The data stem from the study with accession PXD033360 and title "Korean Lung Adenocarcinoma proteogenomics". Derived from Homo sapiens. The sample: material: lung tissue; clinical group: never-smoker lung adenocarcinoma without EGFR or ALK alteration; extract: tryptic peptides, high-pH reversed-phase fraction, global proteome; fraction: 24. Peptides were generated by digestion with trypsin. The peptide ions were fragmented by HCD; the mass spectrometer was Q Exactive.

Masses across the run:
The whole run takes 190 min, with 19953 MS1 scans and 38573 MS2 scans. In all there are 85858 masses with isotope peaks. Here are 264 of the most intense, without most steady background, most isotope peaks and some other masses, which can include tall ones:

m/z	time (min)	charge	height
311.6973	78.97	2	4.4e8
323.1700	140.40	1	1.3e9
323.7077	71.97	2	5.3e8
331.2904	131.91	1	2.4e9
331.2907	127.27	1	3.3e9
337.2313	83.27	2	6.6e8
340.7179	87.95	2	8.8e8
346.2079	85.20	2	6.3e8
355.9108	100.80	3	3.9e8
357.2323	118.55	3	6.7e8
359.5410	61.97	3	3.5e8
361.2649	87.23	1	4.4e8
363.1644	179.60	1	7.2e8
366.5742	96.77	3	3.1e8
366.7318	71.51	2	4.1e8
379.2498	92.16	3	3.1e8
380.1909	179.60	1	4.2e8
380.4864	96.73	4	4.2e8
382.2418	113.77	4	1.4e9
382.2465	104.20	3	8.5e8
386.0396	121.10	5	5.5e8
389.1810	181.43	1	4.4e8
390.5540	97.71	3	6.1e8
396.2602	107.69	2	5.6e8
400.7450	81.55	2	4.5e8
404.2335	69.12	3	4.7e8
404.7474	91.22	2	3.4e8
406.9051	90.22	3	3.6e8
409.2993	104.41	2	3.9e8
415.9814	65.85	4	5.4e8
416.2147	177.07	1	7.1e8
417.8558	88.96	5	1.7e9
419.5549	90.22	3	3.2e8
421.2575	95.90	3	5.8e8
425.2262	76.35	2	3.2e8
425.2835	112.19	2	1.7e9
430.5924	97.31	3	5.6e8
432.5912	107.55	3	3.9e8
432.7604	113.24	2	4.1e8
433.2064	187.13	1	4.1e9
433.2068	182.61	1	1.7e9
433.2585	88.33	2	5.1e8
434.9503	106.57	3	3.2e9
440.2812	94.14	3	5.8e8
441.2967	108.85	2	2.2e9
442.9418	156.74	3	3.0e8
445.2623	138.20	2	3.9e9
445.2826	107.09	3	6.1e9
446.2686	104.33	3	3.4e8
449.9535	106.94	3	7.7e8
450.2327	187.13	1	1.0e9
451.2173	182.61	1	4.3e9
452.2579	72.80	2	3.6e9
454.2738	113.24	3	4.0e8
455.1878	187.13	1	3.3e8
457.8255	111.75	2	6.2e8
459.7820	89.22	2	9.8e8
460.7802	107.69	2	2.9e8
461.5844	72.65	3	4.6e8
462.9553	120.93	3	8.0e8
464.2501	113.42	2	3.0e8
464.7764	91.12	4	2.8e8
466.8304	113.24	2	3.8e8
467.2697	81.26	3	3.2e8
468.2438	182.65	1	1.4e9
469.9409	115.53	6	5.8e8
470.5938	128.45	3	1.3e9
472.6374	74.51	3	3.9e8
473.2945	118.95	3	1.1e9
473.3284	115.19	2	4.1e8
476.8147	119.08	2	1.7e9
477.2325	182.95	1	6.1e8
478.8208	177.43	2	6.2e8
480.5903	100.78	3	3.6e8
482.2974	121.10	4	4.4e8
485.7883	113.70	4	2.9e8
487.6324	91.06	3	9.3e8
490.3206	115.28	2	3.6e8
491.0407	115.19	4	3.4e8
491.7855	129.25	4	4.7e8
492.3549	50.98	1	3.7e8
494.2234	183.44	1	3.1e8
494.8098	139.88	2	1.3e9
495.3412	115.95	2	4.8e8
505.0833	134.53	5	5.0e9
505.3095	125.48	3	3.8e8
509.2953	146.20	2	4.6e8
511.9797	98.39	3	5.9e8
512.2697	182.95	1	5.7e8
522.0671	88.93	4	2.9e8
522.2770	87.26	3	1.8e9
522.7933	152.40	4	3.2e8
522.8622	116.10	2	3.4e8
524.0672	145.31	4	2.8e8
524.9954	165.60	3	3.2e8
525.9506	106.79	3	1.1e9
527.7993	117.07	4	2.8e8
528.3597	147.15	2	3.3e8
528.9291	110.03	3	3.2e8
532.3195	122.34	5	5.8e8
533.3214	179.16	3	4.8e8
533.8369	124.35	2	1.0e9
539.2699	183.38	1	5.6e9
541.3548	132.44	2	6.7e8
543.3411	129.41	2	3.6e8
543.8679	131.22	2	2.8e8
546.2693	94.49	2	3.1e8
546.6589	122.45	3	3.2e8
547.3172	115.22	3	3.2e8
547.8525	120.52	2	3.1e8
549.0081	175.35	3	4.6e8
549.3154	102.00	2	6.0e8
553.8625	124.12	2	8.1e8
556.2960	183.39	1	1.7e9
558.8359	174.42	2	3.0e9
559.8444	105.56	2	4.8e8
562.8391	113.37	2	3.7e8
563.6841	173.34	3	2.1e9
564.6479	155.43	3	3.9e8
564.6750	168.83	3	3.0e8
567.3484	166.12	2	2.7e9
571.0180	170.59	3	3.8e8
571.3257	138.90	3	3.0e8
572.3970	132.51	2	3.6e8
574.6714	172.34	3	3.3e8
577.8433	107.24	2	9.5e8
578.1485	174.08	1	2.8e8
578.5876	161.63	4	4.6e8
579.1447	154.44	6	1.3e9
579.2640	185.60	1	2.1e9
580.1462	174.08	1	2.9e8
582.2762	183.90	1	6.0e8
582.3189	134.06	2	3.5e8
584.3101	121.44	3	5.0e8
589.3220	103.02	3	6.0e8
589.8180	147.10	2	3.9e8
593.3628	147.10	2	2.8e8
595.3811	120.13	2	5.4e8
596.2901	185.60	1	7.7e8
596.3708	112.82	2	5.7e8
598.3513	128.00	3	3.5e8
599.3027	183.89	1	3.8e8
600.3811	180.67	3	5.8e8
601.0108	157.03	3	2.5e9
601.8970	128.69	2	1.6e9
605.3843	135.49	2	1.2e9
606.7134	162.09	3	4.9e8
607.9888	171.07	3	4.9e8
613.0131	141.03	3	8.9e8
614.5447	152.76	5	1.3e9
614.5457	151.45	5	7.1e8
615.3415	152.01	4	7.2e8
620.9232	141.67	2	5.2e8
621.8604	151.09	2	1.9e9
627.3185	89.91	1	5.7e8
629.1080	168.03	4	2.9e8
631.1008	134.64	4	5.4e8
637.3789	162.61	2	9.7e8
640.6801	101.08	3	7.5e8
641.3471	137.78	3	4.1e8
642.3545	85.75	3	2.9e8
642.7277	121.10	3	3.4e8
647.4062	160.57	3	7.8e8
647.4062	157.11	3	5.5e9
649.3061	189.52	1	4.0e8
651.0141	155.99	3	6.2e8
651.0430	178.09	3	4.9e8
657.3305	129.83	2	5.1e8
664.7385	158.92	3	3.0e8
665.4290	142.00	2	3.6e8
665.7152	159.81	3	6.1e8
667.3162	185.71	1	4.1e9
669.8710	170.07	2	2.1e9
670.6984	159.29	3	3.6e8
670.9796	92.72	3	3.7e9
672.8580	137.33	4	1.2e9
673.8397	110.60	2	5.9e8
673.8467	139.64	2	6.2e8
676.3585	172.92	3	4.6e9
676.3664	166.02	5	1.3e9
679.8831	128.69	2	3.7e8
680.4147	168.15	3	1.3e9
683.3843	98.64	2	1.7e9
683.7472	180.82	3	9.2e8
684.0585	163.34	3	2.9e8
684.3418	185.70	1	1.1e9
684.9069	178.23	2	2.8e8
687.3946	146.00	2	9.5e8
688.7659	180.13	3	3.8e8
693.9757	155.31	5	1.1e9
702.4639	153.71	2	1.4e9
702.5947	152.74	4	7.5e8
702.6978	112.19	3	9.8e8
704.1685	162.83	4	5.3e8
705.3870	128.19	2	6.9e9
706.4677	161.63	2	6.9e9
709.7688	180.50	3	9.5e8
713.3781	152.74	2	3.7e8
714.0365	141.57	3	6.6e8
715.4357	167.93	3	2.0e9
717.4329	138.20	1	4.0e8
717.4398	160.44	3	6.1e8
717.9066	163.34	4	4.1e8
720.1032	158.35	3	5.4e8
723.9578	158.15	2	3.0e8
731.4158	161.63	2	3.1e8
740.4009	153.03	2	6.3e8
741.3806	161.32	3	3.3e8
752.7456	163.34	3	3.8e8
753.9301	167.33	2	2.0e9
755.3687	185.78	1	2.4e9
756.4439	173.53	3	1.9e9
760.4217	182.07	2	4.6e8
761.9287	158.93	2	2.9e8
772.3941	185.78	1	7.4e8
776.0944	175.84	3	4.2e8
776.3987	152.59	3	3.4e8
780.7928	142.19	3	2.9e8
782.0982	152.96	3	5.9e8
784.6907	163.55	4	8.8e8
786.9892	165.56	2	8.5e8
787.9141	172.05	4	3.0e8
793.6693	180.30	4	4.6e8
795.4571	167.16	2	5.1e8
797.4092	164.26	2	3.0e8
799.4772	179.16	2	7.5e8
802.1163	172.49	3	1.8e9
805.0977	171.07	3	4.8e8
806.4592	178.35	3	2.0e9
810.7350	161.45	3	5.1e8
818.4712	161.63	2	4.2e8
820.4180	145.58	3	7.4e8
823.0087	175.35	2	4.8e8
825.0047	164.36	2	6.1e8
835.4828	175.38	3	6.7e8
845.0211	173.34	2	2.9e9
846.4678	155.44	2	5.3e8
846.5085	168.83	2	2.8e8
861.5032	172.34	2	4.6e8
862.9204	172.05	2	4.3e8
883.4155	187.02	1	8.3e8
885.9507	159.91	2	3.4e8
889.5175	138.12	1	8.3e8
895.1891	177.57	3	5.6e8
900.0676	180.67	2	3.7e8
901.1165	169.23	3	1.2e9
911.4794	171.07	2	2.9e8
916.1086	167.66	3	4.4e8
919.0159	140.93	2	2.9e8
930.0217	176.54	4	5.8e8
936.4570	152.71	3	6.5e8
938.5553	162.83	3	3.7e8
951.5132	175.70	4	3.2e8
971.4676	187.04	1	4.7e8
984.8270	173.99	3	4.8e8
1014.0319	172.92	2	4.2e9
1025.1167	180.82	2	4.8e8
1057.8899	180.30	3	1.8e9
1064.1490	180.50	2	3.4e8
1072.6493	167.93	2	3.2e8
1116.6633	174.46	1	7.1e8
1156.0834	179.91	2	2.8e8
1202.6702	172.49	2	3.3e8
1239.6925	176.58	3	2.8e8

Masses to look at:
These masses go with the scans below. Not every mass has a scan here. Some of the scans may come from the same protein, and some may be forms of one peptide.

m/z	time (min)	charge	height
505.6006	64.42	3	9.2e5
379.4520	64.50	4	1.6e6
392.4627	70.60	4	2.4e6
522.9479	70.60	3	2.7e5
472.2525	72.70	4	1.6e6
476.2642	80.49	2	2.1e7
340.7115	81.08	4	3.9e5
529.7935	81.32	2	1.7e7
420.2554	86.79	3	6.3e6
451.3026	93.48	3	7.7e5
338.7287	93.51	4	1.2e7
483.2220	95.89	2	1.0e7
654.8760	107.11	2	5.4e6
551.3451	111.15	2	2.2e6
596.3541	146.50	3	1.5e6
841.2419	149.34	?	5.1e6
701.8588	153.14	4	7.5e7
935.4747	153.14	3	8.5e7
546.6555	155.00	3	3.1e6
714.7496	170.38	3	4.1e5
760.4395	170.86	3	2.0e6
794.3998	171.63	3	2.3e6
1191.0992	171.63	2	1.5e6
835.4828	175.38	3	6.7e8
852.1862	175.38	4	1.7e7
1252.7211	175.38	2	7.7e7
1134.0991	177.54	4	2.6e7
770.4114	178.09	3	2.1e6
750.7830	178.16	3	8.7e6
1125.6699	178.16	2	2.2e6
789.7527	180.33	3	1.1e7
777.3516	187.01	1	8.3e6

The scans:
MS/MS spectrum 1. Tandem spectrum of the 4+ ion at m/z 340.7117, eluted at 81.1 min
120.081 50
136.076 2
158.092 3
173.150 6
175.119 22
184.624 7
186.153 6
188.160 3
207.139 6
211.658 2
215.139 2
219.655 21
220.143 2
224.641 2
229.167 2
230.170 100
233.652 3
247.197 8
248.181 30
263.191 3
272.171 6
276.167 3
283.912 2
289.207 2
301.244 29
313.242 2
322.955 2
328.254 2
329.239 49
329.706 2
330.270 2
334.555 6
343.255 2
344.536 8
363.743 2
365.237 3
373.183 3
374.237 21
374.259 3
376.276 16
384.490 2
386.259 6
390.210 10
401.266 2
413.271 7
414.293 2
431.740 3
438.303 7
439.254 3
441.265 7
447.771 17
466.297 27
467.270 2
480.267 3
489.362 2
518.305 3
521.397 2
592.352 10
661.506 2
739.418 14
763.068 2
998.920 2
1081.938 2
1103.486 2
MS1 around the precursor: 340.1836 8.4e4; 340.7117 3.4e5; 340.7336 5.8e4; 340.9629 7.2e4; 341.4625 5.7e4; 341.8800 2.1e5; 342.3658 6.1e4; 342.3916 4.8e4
Proposed peptide: (+229.16)-VHFK(+229.16)NTR
P(correct): 99%
Other contenders: n/a
Protein: Large ribosomal subunit protein uL22 (RPL17, P18621)
Annotation: 230.17 tag ion | 120.08 Imm-F | 329.24 b1+ | 301.24 a1+ | 466.30 b2+ | 175.12 y1+ | 374.24 y4++ | 447.77 y5++ | 390.21 y3+ | 344.54 y6+++ | 438.30 a2+ | 158.09 y1-NH3+ | 373.18 y3-NH3+ | 233.65 b2++ | 276.17 y2+ | 439.25 y5-NH3++

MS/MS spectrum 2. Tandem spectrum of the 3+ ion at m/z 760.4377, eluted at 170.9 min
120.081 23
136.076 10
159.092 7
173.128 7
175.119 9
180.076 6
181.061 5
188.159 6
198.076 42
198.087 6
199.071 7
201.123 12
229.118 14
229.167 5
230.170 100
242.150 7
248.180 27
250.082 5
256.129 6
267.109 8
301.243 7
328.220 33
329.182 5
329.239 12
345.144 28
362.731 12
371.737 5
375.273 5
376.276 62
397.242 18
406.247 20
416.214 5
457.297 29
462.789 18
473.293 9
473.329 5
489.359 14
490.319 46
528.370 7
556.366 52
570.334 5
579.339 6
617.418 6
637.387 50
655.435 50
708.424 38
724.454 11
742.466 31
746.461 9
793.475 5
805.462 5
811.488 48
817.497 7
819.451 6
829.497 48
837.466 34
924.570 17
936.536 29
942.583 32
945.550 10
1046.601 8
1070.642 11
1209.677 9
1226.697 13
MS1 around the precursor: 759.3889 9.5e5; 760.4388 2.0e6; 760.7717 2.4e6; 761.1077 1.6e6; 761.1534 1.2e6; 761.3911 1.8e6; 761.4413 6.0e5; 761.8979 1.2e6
Proposed peptide: (+229.16)-VQVVSSLQSSVVEAFNK(+229.16)
P(correct): 99%
Other contenders: n/a
Protein: Zinc finger protein 532 (ZNF532, Q9HCE3)
Annotation: 230.17 tag ion | 376.28 y1+ | 556.37 b3+ | 637.39 y3+ | 655.44 b4+ | 811.49 b6-H2O+ | 829.50 b6+ | 490.32 y2+ | 708.42 y4+ | 837.47 y5+ | 942.58 b7+ | 742.47 b5+ | 457.30 b2+ | 936.54 y6+ | 120.08 Imm-F | 924.57 b7-H2O+ | 229.12 int. VE | 1226.70 b10-H2O+ | 201.12 int. SL | 329.24 b1+ | 724.45 b5-H2O+ | 1070.64 b8+ | 1209.68 y9+ | 473.29 y2-NH3+ | 242.15 int. LQ | 173.13 int. SL-CO | 301.24 a1+ | 528.37 a3+ | 819.45 y5-H2O+ | 329.18 int. SLQ | 416.21 int. SSLQ

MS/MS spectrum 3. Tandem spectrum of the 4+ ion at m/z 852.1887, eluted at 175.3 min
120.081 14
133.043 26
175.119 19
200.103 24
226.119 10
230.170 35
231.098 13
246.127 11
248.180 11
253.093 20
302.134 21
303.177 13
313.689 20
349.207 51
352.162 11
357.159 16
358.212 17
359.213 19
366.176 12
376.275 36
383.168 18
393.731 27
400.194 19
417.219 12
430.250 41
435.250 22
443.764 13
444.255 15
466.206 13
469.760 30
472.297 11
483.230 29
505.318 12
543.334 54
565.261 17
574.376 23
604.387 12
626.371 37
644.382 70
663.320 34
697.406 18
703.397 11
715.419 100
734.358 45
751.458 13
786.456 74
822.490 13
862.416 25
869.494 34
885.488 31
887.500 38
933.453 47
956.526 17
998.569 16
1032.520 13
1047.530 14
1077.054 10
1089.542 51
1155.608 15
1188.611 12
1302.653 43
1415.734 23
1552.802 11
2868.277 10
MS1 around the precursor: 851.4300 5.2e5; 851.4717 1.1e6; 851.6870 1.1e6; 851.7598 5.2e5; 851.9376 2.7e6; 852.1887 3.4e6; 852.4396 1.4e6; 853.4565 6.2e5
Proposed peptide: (+229.16)-EAITAATC(+57.02)LTEALVDHLNVGVAQAYM(+15.99)NQR selected as M+1
P(correct): 85%
Other contenders: other, 15%
Protein: Biogenesis of lysosome-related organelles complex 1 subunit 1 (BLOC1S1, P78537)
Annotation: 715.42 b5+ | 786.46 b6+ | 644.38 b4+ | 543.33 b3+ | 1089.54 y10-CH4SO+ | 933.45 y8-CH4SO+ | 734.36 y6-CH4SO+ | 1302.65 y12-CH4SO+ | 430.25 b2+ | 887.50 b7+ | 626.37 b4-H2O+ | 230.17 tag ion | 869.49 b7-H2O+ | 663.32 y5-CH4SO+ | 133.04 Imm-C(cam) | 862.42 y7-CH4SO+ | 1415.73 y13-CH4SO+ | 302.13 int. TEA | 175.12 y1+ | 359.21 b1+ | 400.19 y3-NH3+ | 697.41 b5-H2O+ | 1047.53 b8+ | 303.18 y2+ | 1032.52 y9-CH4SO+ | 366.18 int. DHL | 1188.61 y11-CH4SO+ | 417.22 y3+ | 1552.80 y14-CH4SO+ | 352.16 int. VDH | 1077.05 b18++

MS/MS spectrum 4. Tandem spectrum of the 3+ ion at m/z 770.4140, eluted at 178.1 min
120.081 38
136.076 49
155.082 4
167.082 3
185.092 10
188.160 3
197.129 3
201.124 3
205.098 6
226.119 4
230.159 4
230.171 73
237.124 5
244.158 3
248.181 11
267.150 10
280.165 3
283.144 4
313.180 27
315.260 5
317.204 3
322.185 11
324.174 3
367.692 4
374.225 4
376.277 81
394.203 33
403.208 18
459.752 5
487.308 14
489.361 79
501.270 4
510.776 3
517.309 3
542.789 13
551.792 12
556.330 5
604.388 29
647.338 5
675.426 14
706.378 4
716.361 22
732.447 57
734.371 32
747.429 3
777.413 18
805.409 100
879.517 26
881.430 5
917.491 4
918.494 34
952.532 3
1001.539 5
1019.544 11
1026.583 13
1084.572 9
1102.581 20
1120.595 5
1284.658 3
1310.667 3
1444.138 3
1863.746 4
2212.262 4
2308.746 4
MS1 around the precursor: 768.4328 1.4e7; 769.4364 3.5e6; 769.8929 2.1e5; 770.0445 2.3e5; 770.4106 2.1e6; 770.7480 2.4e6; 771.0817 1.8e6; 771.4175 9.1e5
Proposed peptide: (+229.16)-SGLC(+57.02)SALTTYFFGADLK(+229.16)
P(correct): 99%
Other contenders: n/a
Protein: Calcium uptake protein 1, mitochondrial (MICU1, Q9BPX6)
Annotation: 805.41 b6+ | 376.28 y1+ | 489.36 y2+ | 230.17 tag ion | 732.45 y5+ | 136.08 Imm-Y | 120.08 Imm-F | 918.49 b7+ | 734.37 b5+ | 604.39 y3+ | 879.52 y6+ | 716.36 b5-H2O+ | 1102.58 b9-H2O+ | 777.41 a6+ | 487.31 b3+ | 675.43 y4+ | 1026.58 y7+ | 1019.54 b8+ | 205.10 int. FG | 1001.54 b8-H2O+ | 647.34 b4+ | 1120.60 b9+ | 374.23 b2+ | 706.38 a5+ | 317.20 b1+

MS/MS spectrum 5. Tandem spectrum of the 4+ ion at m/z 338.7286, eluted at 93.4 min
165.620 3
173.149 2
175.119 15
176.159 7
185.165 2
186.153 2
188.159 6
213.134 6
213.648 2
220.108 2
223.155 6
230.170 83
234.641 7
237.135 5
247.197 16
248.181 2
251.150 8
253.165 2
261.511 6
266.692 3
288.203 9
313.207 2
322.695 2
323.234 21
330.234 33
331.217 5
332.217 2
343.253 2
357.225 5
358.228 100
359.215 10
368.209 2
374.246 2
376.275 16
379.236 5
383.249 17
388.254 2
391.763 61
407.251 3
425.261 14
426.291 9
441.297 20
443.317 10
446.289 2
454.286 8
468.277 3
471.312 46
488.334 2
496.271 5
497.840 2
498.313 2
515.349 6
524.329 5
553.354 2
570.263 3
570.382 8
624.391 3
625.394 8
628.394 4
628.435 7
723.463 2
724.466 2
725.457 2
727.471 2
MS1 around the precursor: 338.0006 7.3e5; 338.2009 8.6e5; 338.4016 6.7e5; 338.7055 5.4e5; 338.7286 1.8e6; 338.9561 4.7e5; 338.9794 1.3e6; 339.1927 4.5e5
Proposed peptide: (+229.16)-QLVHLRK(+229.16)
P(correct): 99%
Other contenders: n/a
Protein: Charged multivesicular body protein 2b (CHMP2B, Q9UQN3)
Annotation: 358.23 b1+ | 230.17 tag ion | 391.76 y4++ | 471.31 b2+ | 330.23 a1+ | 323.23 y3++ | 441.30 y5++ | 383.25 y4-NH3++ | 376.28 y1+ | 443.32 a2+ | 251.15 int. HL | 454.29 b2-NH3+ | 570.38 b3+ | 628.44 y3-NH3+ | 223.16 int. HL-CO | 515.35 y2-NH3+ | 261.51 y4+++ | 237.14 int. VH | 266.69 y2++ | 407.25 int. HLR | 553.35 b3-NH3+ | 497.84 y6++

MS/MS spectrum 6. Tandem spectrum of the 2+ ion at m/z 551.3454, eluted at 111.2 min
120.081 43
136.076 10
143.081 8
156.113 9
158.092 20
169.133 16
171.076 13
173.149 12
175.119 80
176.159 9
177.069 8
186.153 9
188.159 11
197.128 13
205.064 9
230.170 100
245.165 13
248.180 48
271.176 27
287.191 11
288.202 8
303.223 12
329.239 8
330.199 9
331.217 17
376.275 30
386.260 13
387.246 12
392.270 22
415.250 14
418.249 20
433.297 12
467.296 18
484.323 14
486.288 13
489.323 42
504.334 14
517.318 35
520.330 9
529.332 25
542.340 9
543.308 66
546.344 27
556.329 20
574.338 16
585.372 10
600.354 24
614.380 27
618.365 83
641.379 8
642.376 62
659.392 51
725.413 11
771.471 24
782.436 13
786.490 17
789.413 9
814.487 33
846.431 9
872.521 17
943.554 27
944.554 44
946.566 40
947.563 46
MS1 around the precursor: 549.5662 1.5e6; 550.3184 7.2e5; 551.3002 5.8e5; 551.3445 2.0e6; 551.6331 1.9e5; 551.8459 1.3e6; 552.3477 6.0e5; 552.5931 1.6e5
Proposed peptide: (+229.16)-TSVTPVLR
P(correct): 99%
Other contenders: n/a
Protein: Polypyrimidine tract-binding protein 1 (PTBP1, P26599)
Annotation: 230.17 tag ion | 618.37 b4+ | 175.12 y1+ | 489.32 a3+ | 517.32 b3+ | 814.49 b6+ | 271.18 y2-NH3+ | 771.47 y7+ | 600.35 b4-H2O+ | 418.25 b2+ | 158.09 y1-NH3+ | 467.30 y4-NH3+ | 786.49 a6+ | 331.22 b1+ | 484.32 y4+ | 303.22 a1+ | 585.37 y5+ | 542.34 precursor-H2O++ | 288.20 y2+

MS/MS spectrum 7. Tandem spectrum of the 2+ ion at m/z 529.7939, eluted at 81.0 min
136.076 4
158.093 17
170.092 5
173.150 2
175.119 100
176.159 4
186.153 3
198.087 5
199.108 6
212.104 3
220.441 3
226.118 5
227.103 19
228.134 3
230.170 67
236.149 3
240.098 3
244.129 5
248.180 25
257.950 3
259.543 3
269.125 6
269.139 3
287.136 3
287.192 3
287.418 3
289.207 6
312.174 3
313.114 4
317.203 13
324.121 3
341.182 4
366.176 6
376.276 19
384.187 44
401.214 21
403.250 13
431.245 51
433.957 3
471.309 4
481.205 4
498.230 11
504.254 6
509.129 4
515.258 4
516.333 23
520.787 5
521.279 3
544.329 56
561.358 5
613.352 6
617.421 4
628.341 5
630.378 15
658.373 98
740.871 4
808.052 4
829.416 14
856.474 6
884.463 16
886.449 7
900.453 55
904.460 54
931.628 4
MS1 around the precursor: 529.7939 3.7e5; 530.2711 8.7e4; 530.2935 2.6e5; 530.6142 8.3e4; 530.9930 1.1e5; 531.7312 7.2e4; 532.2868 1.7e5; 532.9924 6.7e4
Proposed peptide: (+229.16)-SNLNPER
P(correct): 95%
Other contenders: n/a
Protein: Polypyrimidine tract-binding protein 1 (PTBP1, P26599)
Annotation: 175.12 y1+ | 658.37 b4+ | 230.17 tag ion | 544.33 b3+ | 431.25 b2+ | 384.19 y3-NH3+ | 516.33 a3+ | 401.21 y3+ | 227.10 int. PE | 158.09 y1-NH3+ | 884.46 b6+ | 630.38 a4+ | 403.25 a2+ | 317.20 b1+ | 498.23 y4-NH3+ | 856.47 a6+ | 289.21 a1+ | 199.11 int. PE-CO | 520.79 precursor-H2O++ | 628.34 y5+ | 515.26 y4+ | 287.14 y2-NH3+ | 521.28 precursor-NH3++ | 212.10 int. NP | 228.13 int. NL

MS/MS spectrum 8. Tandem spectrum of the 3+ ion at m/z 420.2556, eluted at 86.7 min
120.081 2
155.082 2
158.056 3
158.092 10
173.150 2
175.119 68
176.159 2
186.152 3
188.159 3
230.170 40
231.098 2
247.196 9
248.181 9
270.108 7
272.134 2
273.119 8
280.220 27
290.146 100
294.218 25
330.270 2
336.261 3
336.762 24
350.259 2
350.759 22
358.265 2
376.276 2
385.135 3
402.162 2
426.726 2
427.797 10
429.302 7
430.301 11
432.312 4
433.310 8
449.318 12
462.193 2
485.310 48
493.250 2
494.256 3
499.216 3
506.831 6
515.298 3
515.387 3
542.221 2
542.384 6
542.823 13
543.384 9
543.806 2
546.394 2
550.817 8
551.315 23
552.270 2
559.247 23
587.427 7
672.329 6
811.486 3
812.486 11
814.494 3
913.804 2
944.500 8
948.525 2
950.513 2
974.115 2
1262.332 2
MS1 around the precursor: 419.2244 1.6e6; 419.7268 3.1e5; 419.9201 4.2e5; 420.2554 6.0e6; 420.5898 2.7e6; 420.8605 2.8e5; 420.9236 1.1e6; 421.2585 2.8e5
Proposed peptide: (+229.16)-K(+229.16)LPGDDR
P(correct): 99%
Other contenders: n/a
Protein: Afadin (AFDN, P55196)
Annotation: 290.15 y2+ | 175.12 y1+ | 485.31 b5++ | 230.17 tag ion | 294.22 b1++ | 559.25 y5+ | 350.76 b2++ | 542.82 b6++ | 158.09 y1-NH3+ | 427.80 b4++ | 273.12 y2-NH3+ | 587.43 b1+ | 270.11 int. PGD | 672.33 y6+ | 385.14 int. PGDD | 462.19 y4+ | 542.22 y5-NH3+ | 272.13 y2-H2O+ | 155.08 int. PG

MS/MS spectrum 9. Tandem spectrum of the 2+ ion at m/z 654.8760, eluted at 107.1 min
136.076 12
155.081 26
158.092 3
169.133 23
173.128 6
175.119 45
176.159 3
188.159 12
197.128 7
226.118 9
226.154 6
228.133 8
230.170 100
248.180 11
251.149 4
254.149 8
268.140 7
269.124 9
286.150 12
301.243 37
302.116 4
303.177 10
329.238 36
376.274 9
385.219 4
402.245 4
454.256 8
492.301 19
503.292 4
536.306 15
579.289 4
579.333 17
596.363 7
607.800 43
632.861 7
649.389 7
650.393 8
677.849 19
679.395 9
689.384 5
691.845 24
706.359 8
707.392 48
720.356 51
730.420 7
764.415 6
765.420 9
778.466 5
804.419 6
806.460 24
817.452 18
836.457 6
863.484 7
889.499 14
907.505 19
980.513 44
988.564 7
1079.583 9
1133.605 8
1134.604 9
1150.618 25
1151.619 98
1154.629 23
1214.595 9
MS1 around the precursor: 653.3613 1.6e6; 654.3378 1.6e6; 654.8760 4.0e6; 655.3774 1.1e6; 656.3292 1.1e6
Proposed peptide: (+229.16)-VYSQVTVQR
P(correct): 99%
Other contenders: n/a
Protein: Epidermal growth factor receptor kinase substrate 8-like protein 1 (EPS8L1, Q8TE68)
Annotation: 230.17 tag ion | 707.39 b4+ | 175.12 y1+ | 980.51 y8+ | 301.24 a1+ | 329.24 b1+ | 806.46 b5+ | 907.51 b6+ | 492.30 b2+ | 817.45 y7+ | 579.33 b3+ | 889.50 b6-H2O+ | 286.15 y2-NH3+ | 136.08 Imm-Y | 303.18 y2+ | 679.40 a4+ | 988.56 b7-H2O+ | 730.42 y6+ | 689.38 b4-H2O+ | 778.47 a5+ | 503.29 y4+ | 402.25 y3+ | 385.22 y3-NH3+ | 158.09 y1-NH3+

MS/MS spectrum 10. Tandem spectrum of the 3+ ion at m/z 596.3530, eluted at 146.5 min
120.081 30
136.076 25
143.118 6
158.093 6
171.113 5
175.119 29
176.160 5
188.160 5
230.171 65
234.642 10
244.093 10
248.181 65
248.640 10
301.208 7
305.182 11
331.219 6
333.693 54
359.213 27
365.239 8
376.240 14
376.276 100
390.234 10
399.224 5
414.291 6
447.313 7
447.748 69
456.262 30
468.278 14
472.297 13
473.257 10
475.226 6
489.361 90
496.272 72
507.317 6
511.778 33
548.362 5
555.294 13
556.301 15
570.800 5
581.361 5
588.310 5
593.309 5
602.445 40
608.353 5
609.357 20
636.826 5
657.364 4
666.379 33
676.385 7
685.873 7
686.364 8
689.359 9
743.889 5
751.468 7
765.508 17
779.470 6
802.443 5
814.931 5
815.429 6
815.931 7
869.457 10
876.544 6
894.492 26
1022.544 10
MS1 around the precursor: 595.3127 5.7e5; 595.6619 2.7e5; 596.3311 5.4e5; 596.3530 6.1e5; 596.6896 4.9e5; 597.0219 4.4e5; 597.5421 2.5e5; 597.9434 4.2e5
Proposed peptide: (+229.16)-EHLGLDQYIIK(+229.16)
P(correct): 99%
Other contenders: n/a
Protein: Calcium uptake protein 1, mitochondrial (MICU1, Q9BPX6)
Annotation: 376.28 y1+ | 489.36 y2+ | 496.27 b2+ | 447.75 b6++ | 230.17 tag ion | 333.69 b4++ | 602.45 y3+ | 511.78 b7++ | 666.38 b4+ | 359.21 b1+ | 894.49 b6+ | 136.08 Imm-Y | 609.36 b3+ | 765.51 y4+ | 468.28 a2+ | 305.18 b3++ | 1022.54 b7+ | 248.64 b2++ | 244.09 int. DQ | 390.23 b5++ | 751.47 a5+ | 779.47 b5+ | 876.54 y5-NH3+ | 143.12 int. LG-CO | 331.22 a1+ | 171.11 int. LG | 399.22 int. LGLD | 593.31 b8++ | 581.36 a3+

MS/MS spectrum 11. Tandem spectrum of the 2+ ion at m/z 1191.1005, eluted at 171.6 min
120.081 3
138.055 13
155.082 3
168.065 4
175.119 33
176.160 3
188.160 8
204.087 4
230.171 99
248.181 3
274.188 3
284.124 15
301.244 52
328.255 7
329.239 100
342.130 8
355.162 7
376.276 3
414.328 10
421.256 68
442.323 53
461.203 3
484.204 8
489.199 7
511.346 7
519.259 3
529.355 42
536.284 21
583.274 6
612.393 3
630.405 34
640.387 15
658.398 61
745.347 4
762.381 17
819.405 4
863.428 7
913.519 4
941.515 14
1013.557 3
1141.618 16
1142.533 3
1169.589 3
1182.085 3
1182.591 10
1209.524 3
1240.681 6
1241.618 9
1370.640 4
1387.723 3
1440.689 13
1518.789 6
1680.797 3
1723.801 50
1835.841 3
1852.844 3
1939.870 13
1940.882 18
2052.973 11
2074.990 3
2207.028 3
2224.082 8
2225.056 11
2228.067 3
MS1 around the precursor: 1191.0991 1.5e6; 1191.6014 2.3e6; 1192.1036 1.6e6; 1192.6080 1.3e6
Proposed peptide: (+229.16)-VISEPGEAEVFMTPEDFVR
P(correct): 99%
Other contenders: n/a
Protein: Calcium uptake protein 1, mitochondrial (MICU1, Q9BPX6)
Annotation: 329.24 b1+ | 230.17 tag ion | 421.26 y3+ | 658.40 b4+ | 442.32 b2+ | 301.24 a1+ | 1723.80 y15+ | 529.36 b3+ | 630.41 a4+ | 175.12 y1+ | 536.28 y4+ | 1940.88 y17+ M+1 | 762.38 y6+ | 640.39 b4-H2O+ | 284.12 int. EPG | 941.52 b7+ | 1939.87 y17+ | 1440.69 y12+ | 2052.97 y18+ | 414.33 a2+ | 1182.59 precursor-NH3++ | 484.20 int. PGEAE | 342.13 int. PED | 863.43 y7+ | 489.20 int. PEDF | 355.16 int. PGEA | 511.35 b3-H2O+ | 583.27 int. PGEAEV | 745.35 y6-NH3+ | 913.52 a7+ | 1387.72 b11+ | 1182.09 precursor-H2O++ | 1852.84 y16+ | 274.19 y2+ | 120.08 Imm-F | 519.26 y4-NH3+ | 155.08 int. PG

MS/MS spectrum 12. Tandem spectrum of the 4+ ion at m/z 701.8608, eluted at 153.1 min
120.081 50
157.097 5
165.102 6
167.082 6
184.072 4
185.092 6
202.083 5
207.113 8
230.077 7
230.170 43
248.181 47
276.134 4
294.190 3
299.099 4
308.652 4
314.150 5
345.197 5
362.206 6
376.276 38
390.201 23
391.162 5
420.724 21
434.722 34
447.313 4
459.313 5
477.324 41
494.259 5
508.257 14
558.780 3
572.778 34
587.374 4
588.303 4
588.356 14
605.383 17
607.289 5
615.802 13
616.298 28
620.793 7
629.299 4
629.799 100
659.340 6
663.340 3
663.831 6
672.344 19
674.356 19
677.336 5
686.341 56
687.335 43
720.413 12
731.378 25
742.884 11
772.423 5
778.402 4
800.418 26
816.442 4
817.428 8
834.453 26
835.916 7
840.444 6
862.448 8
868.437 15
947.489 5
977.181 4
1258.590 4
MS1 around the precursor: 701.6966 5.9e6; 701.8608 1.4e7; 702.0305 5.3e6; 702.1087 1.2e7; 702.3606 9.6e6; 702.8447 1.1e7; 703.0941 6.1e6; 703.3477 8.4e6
Proposed peptide: (+229.16)-DLTDGHFENILADNSVNDQTK(+229.16)
P(correct): 99%
Other contenders: n/a
Protein: Serpin B5 (SERPINB5, P36952)
Annotation: 629.80 b9++ | 686.34 b10++ | 120.08 Imm-F | 230.17 tag ion | 477.32 y2+ | 376.28 y1+ | 572.78 b8++ | 434.72 b6++ | 834.45 y5+ | 731.38 b5+ | 674.36 b4+ | 605.38 y3+ | 868.44 b6+ | 508.26 b7++ | 588.36 y3-NH3+ | 720.41 y4+ | 742.88 b11++ | 817.43 y5-NH3+ | 620.79 b9-H2O++ | 835.92 b13++ | 230.08 int. DN | 840.44 a6+ | 202.08 int. NS | 677.34 b10-H2O++ | 345.20 b1+ | 459.31 y2-H2O+ | 391.16 int. FEN | 587.37 y3-H2O+ | 184.07 int. NS-H2O | 816.44 y5-H2O+ | 778.40 b12++ | 1258.59 b9+ | 294.19 y3-H2O++

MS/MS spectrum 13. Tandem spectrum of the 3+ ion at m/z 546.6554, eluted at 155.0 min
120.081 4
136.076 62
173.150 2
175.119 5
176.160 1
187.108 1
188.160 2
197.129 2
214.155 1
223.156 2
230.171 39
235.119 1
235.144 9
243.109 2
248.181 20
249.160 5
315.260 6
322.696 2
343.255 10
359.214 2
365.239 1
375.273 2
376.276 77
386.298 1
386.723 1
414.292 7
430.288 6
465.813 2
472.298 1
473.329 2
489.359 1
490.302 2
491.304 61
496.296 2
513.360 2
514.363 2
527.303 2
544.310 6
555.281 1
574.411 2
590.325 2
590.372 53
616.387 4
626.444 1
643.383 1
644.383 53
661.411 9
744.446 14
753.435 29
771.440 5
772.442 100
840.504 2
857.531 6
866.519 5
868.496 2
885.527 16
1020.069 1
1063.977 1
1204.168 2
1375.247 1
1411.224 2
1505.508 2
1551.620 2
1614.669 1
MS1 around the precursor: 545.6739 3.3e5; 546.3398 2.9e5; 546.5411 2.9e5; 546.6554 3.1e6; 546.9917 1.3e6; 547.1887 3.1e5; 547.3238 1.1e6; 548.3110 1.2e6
Proposed peptide: (+229.16)-LSDVQIYVDK(+229.16)
P(correct): 99%
Other contenders: n/a
Protein: Interferon-induced protein with tetratricopeptide repeats 2 (IFIT2, P09913)
Annotation: 772.44 b5+ | 376.28 y1+ | 136.08 Imm-Y | 491.30 y2+ | 590.37 y3+ | 644.38 b4+ | 230.17 tag ion | 753.44 y4+ | 885.53 b6+ | 744.45 a5+ | 343.26 b1+ | 315.26 a1+ | 857.53 a6+ | 430.29 b2+ | 866.52 y5+ | 616.39 a4+ | 868.50 b6-NH3+ | 527.30 b3-H2O+

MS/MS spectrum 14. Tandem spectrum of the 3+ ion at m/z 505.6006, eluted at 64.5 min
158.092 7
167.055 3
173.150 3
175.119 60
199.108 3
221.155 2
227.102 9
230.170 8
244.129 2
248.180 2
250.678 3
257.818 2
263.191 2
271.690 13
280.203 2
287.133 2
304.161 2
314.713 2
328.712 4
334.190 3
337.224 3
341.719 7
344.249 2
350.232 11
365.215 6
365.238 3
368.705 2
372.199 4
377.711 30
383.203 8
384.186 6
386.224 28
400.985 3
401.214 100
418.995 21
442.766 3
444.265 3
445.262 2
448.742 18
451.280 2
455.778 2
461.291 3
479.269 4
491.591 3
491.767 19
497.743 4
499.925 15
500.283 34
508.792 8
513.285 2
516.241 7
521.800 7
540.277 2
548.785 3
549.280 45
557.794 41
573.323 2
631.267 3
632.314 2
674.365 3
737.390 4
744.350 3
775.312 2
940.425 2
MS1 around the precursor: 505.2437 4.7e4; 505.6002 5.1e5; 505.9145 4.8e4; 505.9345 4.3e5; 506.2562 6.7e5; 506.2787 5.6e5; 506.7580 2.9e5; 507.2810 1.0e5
Proposed peptide: (+229.16)-RRNDLDDPER
P(correct): 99%
Other contenders: n/a
Protein: Splicing factor 3B subunit 3 (SF3B3, Q15393)
Annotation: 401.21 y3+ | 175.12 y1+ | 549.28 b7-NH3++ | 557.79 b7++ | 500.28 b6++ | 377.71 b4-NH3++ | 386.22 b4++ | 491.77 b6-NH3++ | 499.93 precursor-NH3+++ | 271.69 b2++ | 227.10 int. PE | 230.17 tag ion | 383.20 y3-H2O+ | 158.09 y1-NH3+ | 516.24 y4+ | 384.19 y3-NH3+ | 328.71 b3++ | 744.35 y6+ | 442.77 b5++ | 199.11 int. PE-CO | 631.27 y5+ | 548.79 b7-H2O++ | 304.16 y2+ | 287.13 y2-NH3+

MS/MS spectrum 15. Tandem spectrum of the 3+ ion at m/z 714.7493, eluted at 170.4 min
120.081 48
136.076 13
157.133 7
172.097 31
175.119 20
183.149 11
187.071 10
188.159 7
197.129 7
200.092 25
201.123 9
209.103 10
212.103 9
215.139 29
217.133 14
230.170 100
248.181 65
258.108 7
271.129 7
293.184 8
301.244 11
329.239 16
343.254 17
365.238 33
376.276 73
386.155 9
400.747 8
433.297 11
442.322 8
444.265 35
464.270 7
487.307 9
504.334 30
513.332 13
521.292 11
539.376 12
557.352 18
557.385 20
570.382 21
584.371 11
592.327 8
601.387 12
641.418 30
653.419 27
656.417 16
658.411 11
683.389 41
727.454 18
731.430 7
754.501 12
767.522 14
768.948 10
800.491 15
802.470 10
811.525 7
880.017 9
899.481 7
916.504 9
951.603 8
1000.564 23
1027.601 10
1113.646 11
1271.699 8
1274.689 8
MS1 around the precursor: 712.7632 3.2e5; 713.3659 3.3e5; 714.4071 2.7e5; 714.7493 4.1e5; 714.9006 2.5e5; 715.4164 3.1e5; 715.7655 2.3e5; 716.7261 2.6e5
Proposed peptide: (+229.16)-LPVGGFAELIGSNGPQK(+229.16)
P(correct): 99%
Other contenders: n/a
Protein: NEDD4-like E3 ubiquitin-protein ligase WWP2 (WWP2, O00308)
Annotation: 230.17 tag ion | 376.28 y1+ | 120.08 Imm-F | 504.33 y2+ | 653.42 b5+ | 1000.56 b8+ | 343.25 b1+ | 800.49 b6+ | 601.39 y3+ | 539.38 b3+ | 658.41 y4+ | 1113.65 b9+ | 916.50 y7+ | 487.31 y2-NH3+ | 899.48 y7-NH3+

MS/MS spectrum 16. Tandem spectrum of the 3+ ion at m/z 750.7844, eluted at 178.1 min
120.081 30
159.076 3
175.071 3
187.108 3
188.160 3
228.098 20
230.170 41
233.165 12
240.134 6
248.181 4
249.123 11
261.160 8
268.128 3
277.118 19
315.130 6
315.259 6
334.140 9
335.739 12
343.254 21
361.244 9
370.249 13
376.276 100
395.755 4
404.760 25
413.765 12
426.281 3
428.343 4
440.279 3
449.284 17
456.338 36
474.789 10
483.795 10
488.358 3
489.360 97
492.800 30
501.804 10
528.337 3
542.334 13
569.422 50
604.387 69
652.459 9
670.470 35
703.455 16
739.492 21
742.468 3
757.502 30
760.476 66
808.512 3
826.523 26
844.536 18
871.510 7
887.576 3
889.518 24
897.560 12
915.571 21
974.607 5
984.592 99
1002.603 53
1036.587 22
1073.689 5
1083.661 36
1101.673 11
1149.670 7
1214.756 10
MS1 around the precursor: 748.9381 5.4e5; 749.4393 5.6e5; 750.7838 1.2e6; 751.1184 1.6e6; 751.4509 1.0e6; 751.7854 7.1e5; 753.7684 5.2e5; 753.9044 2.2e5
Proposed peptide: (+229.16)-LILTSSASVIFEGVDIK(+229.16)
P(correct): 99%
Other contenders: n/a
Protein: Sterol-4-alpha-carboxylate 3-dehydrogenase, decarboxylating (NSDHL, Q15738)
Annotation: 376.28 y1+ | 984.59 b8-H2O+ | 489.36 y2+ | 604.39 y3+ | 760.48 y5+ | 1002.60 b8+ | 569.42 b3+ | 230.17 tag ion | 1083.66 b9-H2O+ | 456.34 b2+ | 670.47 b4+ | 757.50 b5+ | 120.08 Imm-F | 826.52 b6-H2O+ | 889.52 y6+ | 1036.59 y7+ | 915.57 b7+ | 739.49 b5-H2O+ | 343.25 b1+ | 277.12 int. FE | 844.54 b6+ | 703.46 y4+ | 233.17 int. IF-CO | 897.56 b7-H2O+ | 249.12 int. FE-CO | 1101.67 b9+ | 1214.76 b10+ | 334.14 int. FEG | 652.46 b4-H2O+ | 261.16 int. IF | 871.51 y6-H2O+ | 1149.67 y8+ | 315.26 a1+ | 974.61 a8+ | 428.34 a2+ | 887.58 a7+ | 159.08 int. SA | 175.07 int. SS | 742.47 y5-H2O+ | 187.11 int. SV

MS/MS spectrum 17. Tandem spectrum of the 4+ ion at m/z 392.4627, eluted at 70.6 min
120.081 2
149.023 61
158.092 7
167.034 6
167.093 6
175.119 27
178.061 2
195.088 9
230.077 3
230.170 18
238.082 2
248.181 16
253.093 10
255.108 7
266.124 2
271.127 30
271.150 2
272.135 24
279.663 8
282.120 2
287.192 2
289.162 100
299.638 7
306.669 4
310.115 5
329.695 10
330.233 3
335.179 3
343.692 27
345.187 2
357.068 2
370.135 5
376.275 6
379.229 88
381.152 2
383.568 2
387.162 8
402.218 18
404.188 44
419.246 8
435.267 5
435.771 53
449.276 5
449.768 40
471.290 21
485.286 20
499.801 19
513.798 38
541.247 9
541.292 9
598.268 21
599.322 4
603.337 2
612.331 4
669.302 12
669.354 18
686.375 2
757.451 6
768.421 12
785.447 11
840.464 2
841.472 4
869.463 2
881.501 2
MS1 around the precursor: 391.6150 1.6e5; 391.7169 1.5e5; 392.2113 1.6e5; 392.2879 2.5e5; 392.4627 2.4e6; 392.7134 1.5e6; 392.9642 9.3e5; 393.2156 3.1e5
Proposed peptide: (+229.16)-GDRAGVLAGHDNR
P(correct): 99%
Other contenders: n/a
Protein: Guanine nucleotide-binding protein G(I)/G(S)/G(T) subunit beta-2 (GNB2, P62879) (or a close relative)
Annotation: 289.16 y2+ | 404.19 y3+ | 449.77 b7++ | 513.80 b9++ | 271.13 y4++ | 175.12 y1+ | 343.69 b5++ | 272.14 y2-NH3+ | 598.27 y5+ | 485.29 b8++ | 402.22 b2+ | 669.35 b5-NH3+ | 230.17 tag ion | 669.30 y6+ | 768.42 b6-NH3+ | 785.45 b6+ | 253.09 int. HD | 541.29 b3-NH3+ | 541.25 y4+ | 195.09 int. GH | 279.66 b3++ | 387.16 y3-NH3+ | 299.64 y5++ | 158.09 y1-NH3+ | 167.09 int. GH-CO | 757.45 a6+ | 310.12 int. GHD | 306.67 b4-NH3++ | 612.33 b4-NH3+ | 335.18 b5-NH3++ | 230.08 int. DN | 271.15 b3-NH3++ | 881.50 b7-NH3+ | 686.38 b5+ | 287.19 b1+ | 266.12 int. AGH | 381.15 int. AGHD

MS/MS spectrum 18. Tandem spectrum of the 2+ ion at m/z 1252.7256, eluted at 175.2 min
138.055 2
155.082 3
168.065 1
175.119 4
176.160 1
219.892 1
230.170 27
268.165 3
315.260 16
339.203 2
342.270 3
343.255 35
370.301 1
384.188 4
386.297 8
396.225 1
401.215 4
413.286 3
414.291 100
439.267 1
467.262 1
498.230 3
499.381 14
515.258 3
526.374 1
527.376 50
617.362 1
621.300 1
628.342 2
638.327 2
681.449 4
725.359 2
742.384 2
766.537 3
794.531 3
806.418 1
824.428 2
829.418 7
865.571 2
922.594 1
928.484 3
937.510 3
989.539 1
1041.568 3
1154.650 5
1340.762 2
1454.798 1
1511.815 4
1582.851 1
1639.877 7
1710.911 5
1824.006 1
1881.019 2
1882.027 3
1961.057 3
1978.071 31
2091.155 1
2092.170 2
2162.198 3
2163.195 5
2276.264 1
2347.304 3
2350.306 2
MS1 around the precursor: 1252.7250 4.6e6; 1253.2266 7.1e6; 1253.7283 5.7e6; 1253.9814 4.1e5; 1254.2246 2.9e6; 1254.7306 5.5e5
Against scan 7, the neutral mass is about 1445.86 Da heavier. Recurring here: scan 7's y1+, y3+, y4+ and y5+.
Proposed peptide: (+229.16)-IAIPGLAGAGNSVLLVSNLNPER
P(correct): 99%
Other contenders: n/a
Protein: Polypyrimidine tract-binding protein 1 (PTBP1, P26599)
Annotation: 414.29 b2+ | 527.38 b3+ | 343.26 b1+ | 1978.07 y20+ | 230.17 tag ion | 315.26 a1+ | 499.38 a3+ | 386.30 a2+ | 829.42 y7+ | 1639.88 y16+ | 1154.65 y10+ | 1710.91 y17+ | 2163.20 y22+ M+1 | 401.22 y3+ | 384.19 y3-NH3+ | 1511.82 y14+ | 681.45 b5+ | 175.12 y1+ | 498.23 y4-NH3+ | 1961.06 y20-NH3+ | 928.48 y8+ | 1041.57 y9+ | 268.17 int. IPG | 794.53 b6+ | 2162.20 y22+ | 766.54 a6+ | 515.26 y4+ | 1882.03 y19+ M+1 | 155.08 int. PG | 725.36 y6-NH3+ | 2092.17 y21+ M+1 | 865.57 b7+ | 1340.76 y12+ | 1881.02 y19+ | 742.38 y6+ | 339.20 int. AIPG | 628.34 y5+ | 1582.85 y15+ | 1454.80 y13+ | 2091.16 y21+ | 922.59 b8+ | 467.26 int. PGLAGA | 396.23 int. PGLAG | 1824.01 y18+ | 989.54 y20++

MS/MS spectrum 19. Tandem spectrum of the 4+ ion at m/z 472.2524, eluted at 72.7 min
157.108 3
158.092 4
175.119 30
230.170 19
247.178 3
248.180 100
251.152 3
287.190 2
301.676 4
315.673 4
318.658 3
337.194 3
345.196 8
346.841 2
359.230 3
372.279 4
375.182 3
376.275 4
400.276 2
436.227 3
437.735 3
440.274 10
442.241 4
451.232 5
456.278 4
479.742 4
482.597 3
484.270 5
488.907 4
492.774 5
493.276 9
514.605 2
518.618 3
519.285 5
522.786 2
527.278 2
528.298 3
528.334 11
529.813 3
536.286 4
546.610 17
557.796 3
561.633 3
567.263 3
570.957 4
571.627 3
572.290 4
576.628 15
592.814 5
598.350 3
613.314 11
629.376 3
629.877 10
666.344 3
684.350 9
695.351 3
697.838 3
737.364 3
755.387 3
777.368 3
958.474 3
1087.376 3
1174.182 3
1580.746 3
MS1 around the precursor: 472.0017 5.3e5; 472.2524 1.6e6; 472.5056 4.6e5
Proposed peptide: unassigned

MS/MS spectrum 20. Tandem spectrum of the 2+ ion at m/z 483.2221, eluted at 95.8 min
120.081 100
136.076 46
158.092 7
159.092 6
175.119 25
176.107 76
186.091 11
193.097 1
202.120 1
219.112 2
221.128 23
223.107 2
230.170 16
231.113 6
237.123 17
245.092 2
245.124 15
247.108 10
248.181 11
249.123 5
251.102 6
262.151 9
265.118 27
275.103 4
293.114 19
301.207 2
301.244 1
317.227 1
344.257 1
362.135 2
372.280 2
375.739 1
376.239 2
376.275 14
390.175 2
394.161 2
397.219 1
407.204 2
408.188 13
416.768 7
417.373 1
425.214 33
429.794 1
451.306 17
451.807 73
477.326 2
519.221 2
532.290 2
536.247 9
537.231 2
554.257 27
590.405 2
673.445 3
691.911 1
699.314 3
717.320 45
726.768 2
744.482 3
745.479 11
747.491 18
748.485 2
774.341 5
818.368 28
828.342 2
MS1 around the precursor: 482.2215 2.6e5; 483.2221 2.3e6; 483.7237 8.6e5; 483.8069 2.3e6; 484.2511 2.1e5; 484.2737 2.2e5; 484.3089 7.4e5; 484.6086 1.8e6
Proposed peptide: unidentified

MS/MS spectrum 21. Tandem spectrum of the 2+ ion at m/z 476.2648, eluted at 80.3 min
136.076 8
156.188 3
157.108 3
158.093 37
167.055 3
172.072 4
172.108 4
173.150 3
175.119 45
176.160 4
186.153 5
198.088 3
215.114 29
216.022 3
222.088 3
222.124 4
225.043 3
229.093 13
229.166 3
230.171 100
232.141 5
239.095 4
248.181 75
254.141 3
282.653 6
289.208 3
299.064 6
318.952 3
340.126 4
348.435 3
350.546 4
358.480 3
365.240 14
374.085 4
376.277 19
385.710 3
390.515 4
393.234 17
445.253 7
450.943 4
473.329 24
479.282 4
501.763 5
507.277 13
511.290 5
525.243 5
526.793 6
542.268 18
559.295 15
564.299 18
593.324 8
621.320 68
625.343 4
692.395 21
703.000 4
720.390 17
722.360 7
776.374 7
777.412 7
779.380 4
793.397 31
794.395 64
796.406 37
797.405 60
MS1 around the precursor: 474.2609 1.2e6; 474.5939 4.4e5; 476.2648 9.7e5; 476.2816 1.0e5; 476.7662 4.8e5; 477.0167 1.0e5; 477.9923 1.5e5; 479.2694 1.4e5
Proposed peptide: (+229.16)-YNGGVGR
P(correct): 98%
Other contenders: n/a
Protein: Large ribosomal subunit protein uL22 (RPL17, P18621)
Annotation: 230.17 tag ion | 621.32 b4+ | 175.12 y1+ | 158.09 y1-NH3+ | 215.11 y2-NH3+ | 692.40 a5+ | 542.27 y6-NH3+ | 564.30 b3+ | 393.23 b1+ | 720.39 b5+ | 559.30 y6+ | 365.24 a1+ | 229.09 int. NGG | 507.28 b2+ | 593.32 a4+ | 136.08 Imm-Y | 445.25 y5+ | 777.41 b6+ | 232.14 y2+ | 479.28 a2+ | 157.11 y1-H2O+

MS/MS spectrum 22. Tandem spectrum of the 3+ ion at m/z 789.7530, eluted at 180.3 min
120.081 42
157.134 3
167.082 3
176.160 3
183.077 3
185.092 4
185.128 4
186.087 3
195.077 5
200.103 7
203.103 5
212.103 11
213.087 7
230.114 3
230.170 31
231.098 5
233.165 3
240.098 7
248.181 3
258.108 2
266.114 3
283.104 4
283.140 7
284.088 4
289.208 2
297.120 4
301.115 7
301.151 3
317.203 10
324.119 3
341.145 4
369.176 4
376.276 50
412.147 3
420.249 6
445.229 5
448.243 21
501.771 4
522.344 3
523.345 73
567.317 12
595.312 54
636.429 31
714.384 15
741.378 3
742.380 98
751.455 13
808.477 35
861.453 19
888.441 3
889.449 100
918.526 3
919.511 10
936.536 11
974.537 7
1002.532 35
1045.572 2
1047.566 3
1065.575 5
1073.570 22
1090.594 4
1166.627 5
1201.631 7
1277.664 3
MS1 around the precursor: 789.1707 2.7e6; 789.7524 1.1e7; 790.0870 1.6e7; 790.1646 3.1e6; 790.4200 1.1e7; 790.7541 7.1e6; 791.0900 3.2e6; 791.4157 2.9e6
Proposed peptide: (+229.16)-SMFFFLAQTEQGDIFK(+229.16)
P(correct): 99%
Other contenders: n/a
Protein: Splicing factor 3B subunit 3 (SF3B3, Q15393)
Annotation: 889.45 b5+ | 742.38 b4+ | 523.35 y2+ | 595.31 b3+ | 376.28 y1+ | 120.08 Imm-F | 1002.53 b6+ | 808.48 y5+ | 230.17 tag ion | 636.43 y3+ | 1073.57 b7+ | 448.24 b2+ | 861.45 a5+ | 714.38 a4+ | 751.46 y4+ | 567.32 a3+ | 936.54 y6+ | 212.10 int. QT-H2O | 919.51 y6-NH3+ | 317.20 b1+ | 974.54 a6+ | 283.14 int. AQT-H2O | 240.10 int. EQ-H2O | 1201.63 b8+ | 200.10 int. AQ | 213.09 int. TE-H2O | 301.12 int. QGD | 420.25 a2+ | 231.10 int. TE | 1166.63 y8+ | 203.10 int. TE-CO | 1065.58 y7+ | 185.13 int. LA | 1047.57 y7-H2O+ | 186.09 int. QG | 918.53 y6-H2O+ | 230.11 int. QT | 157.13 int. LA-CO | 301.15 int. AQT | 1277.66 y9-NH3+ | 289.21 a1+ | 258.11 int. EQ | 1045.57 a7+

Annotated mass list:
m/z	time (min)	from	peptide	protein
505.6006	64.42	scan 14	(+229.16)-RRNDLDDPER	SF3B3
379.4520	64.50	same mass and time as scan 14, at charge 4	(+229.16)-RRNDLDDPER	SF3B3
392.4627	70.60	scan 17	(+229.16)-GDRAGVLAGHDNR	GNB2 (or a close relative)
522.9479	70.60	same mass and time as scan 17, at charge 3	(+229.16)-GDRAGVLAGHDNR	GNB2 (or a close relative)
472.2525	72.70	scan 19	not assigned	-
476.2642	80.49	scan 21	(+229.16)-YNGGVGR	RPL17
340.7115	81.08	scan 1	(+229.16)-VHFK(+229.16)NTR	RPL17
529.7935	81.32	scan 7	(+229.16)-SNLNPER	PTBP1
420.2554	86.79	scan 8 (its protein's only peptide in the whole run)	(+229.16)-K(+229.16)LPGDDR	AFDN (rests on one peptide)
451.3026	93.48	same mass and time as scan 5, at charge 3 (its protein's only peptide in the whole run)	(+229.16)-QLVHLRK(+229.16)	CHMP2B (rests on one peptide)
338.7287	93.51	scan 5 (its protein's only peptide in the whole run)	(+229.16)-QLVHLRK(+229.16)	CHMP2B (rests on one peptide)
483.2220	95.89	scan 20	not assigned	-
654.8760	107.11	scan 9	(+229.16)-VYSQVTVQR	EPS8L1
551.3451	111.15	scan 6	(+229.16)-TSVTPVLR	PTBP1
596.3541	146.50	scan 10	(+229.16)-EHLGLDQYIIK(+229.16)	MICU1
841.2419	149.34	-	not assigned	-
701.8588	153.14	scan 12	(+229.16)-DLTDGHFENILADNSVNDQTK(+229.16)	SERPINB5
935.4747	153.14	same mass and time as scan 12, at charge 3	(+229.16)-DLTDGHFENILADNSVNDQTK(+229.16)	SERPINB5
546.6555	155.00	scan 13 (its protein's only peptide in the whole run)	(+229.16)-LSDVQIYVDK(+229.16)	IFIT2 (rests on one peptide)
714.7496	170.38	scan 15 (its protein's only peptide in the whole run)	(+229.16)-LPVGGFAELIGSNGPQK(+229.16)	WWP2 (rests on one peptide)
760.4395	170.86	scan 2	(+229.16)-VQVVSSLQSSVVEAFNK(+229.16)	ZNF532
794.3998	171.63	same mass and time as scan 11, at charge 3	(+229.16)-VISEPGEAEVFMTPEDFVR	MICU1
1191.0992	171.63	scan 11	(+229.16)-VISEPGEAEVFMTPEDFVR	MICU1
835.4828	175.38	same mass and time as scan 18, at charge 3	(+229.16)-IAIPGLAGAGNSVLLVSNLNPER	PTBP1
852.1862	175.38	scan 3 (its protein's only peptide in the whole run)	(+229.16)-EAITAATC(+57.02)LTEALVDHLNVGVAQAYM(+15.99)NQR selected as M+1	BLOC1S1 (rests on one peptide)
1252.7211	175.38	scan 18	(+229.16)-IAIPGLAGAGNSVLLVSNLNPER	PTBP1
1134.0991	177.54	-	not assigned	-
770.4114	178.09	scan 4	(+229.16)-SGLC(+57.02)SALTTYFFGADLK(+229.16)	MICU1
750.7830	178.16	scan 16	(+229.16)-LILTSSASVIFEGVDIK(+229.16)	NSDHL
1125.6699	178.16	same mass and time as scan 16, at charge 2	(+229.16)-LILTSSASVIFEGVDIK(+229.16)	NSDHL
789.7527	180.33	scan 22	(+229.16)-SMFFFLAQTEQGDIFK(+229.16)	SF3B3
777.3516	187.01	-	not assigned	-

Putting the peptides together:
- Scans 1 and 21: 2 peptides of Large ribosomal subunit protein uL22 (RPL17, P18621). These scans cover residues 24-30 and 63-69 of its 184 residues.
- Scans 4, 10 and 11: 3 peptides of Calcium uptake protein 1, mitochondrial (MICU1, Q9BPX6). These scans cover residues 136-154, 164-174 and 272-288 of its 476 residues.
- Scans 6, 7 and 18: 3 peptides of Polypyrimidine tract-binding protein 1 (PTBP1, P26599). These scans cover residues 115-122 and 352-374 of its 557 residues.
- Scans 14 and 22: 2 peptides of Splicing factor 3B subunit 3 (SF3B3, Q15393). These scans cover residues 274-283 and 297-312 of its 1217 residues.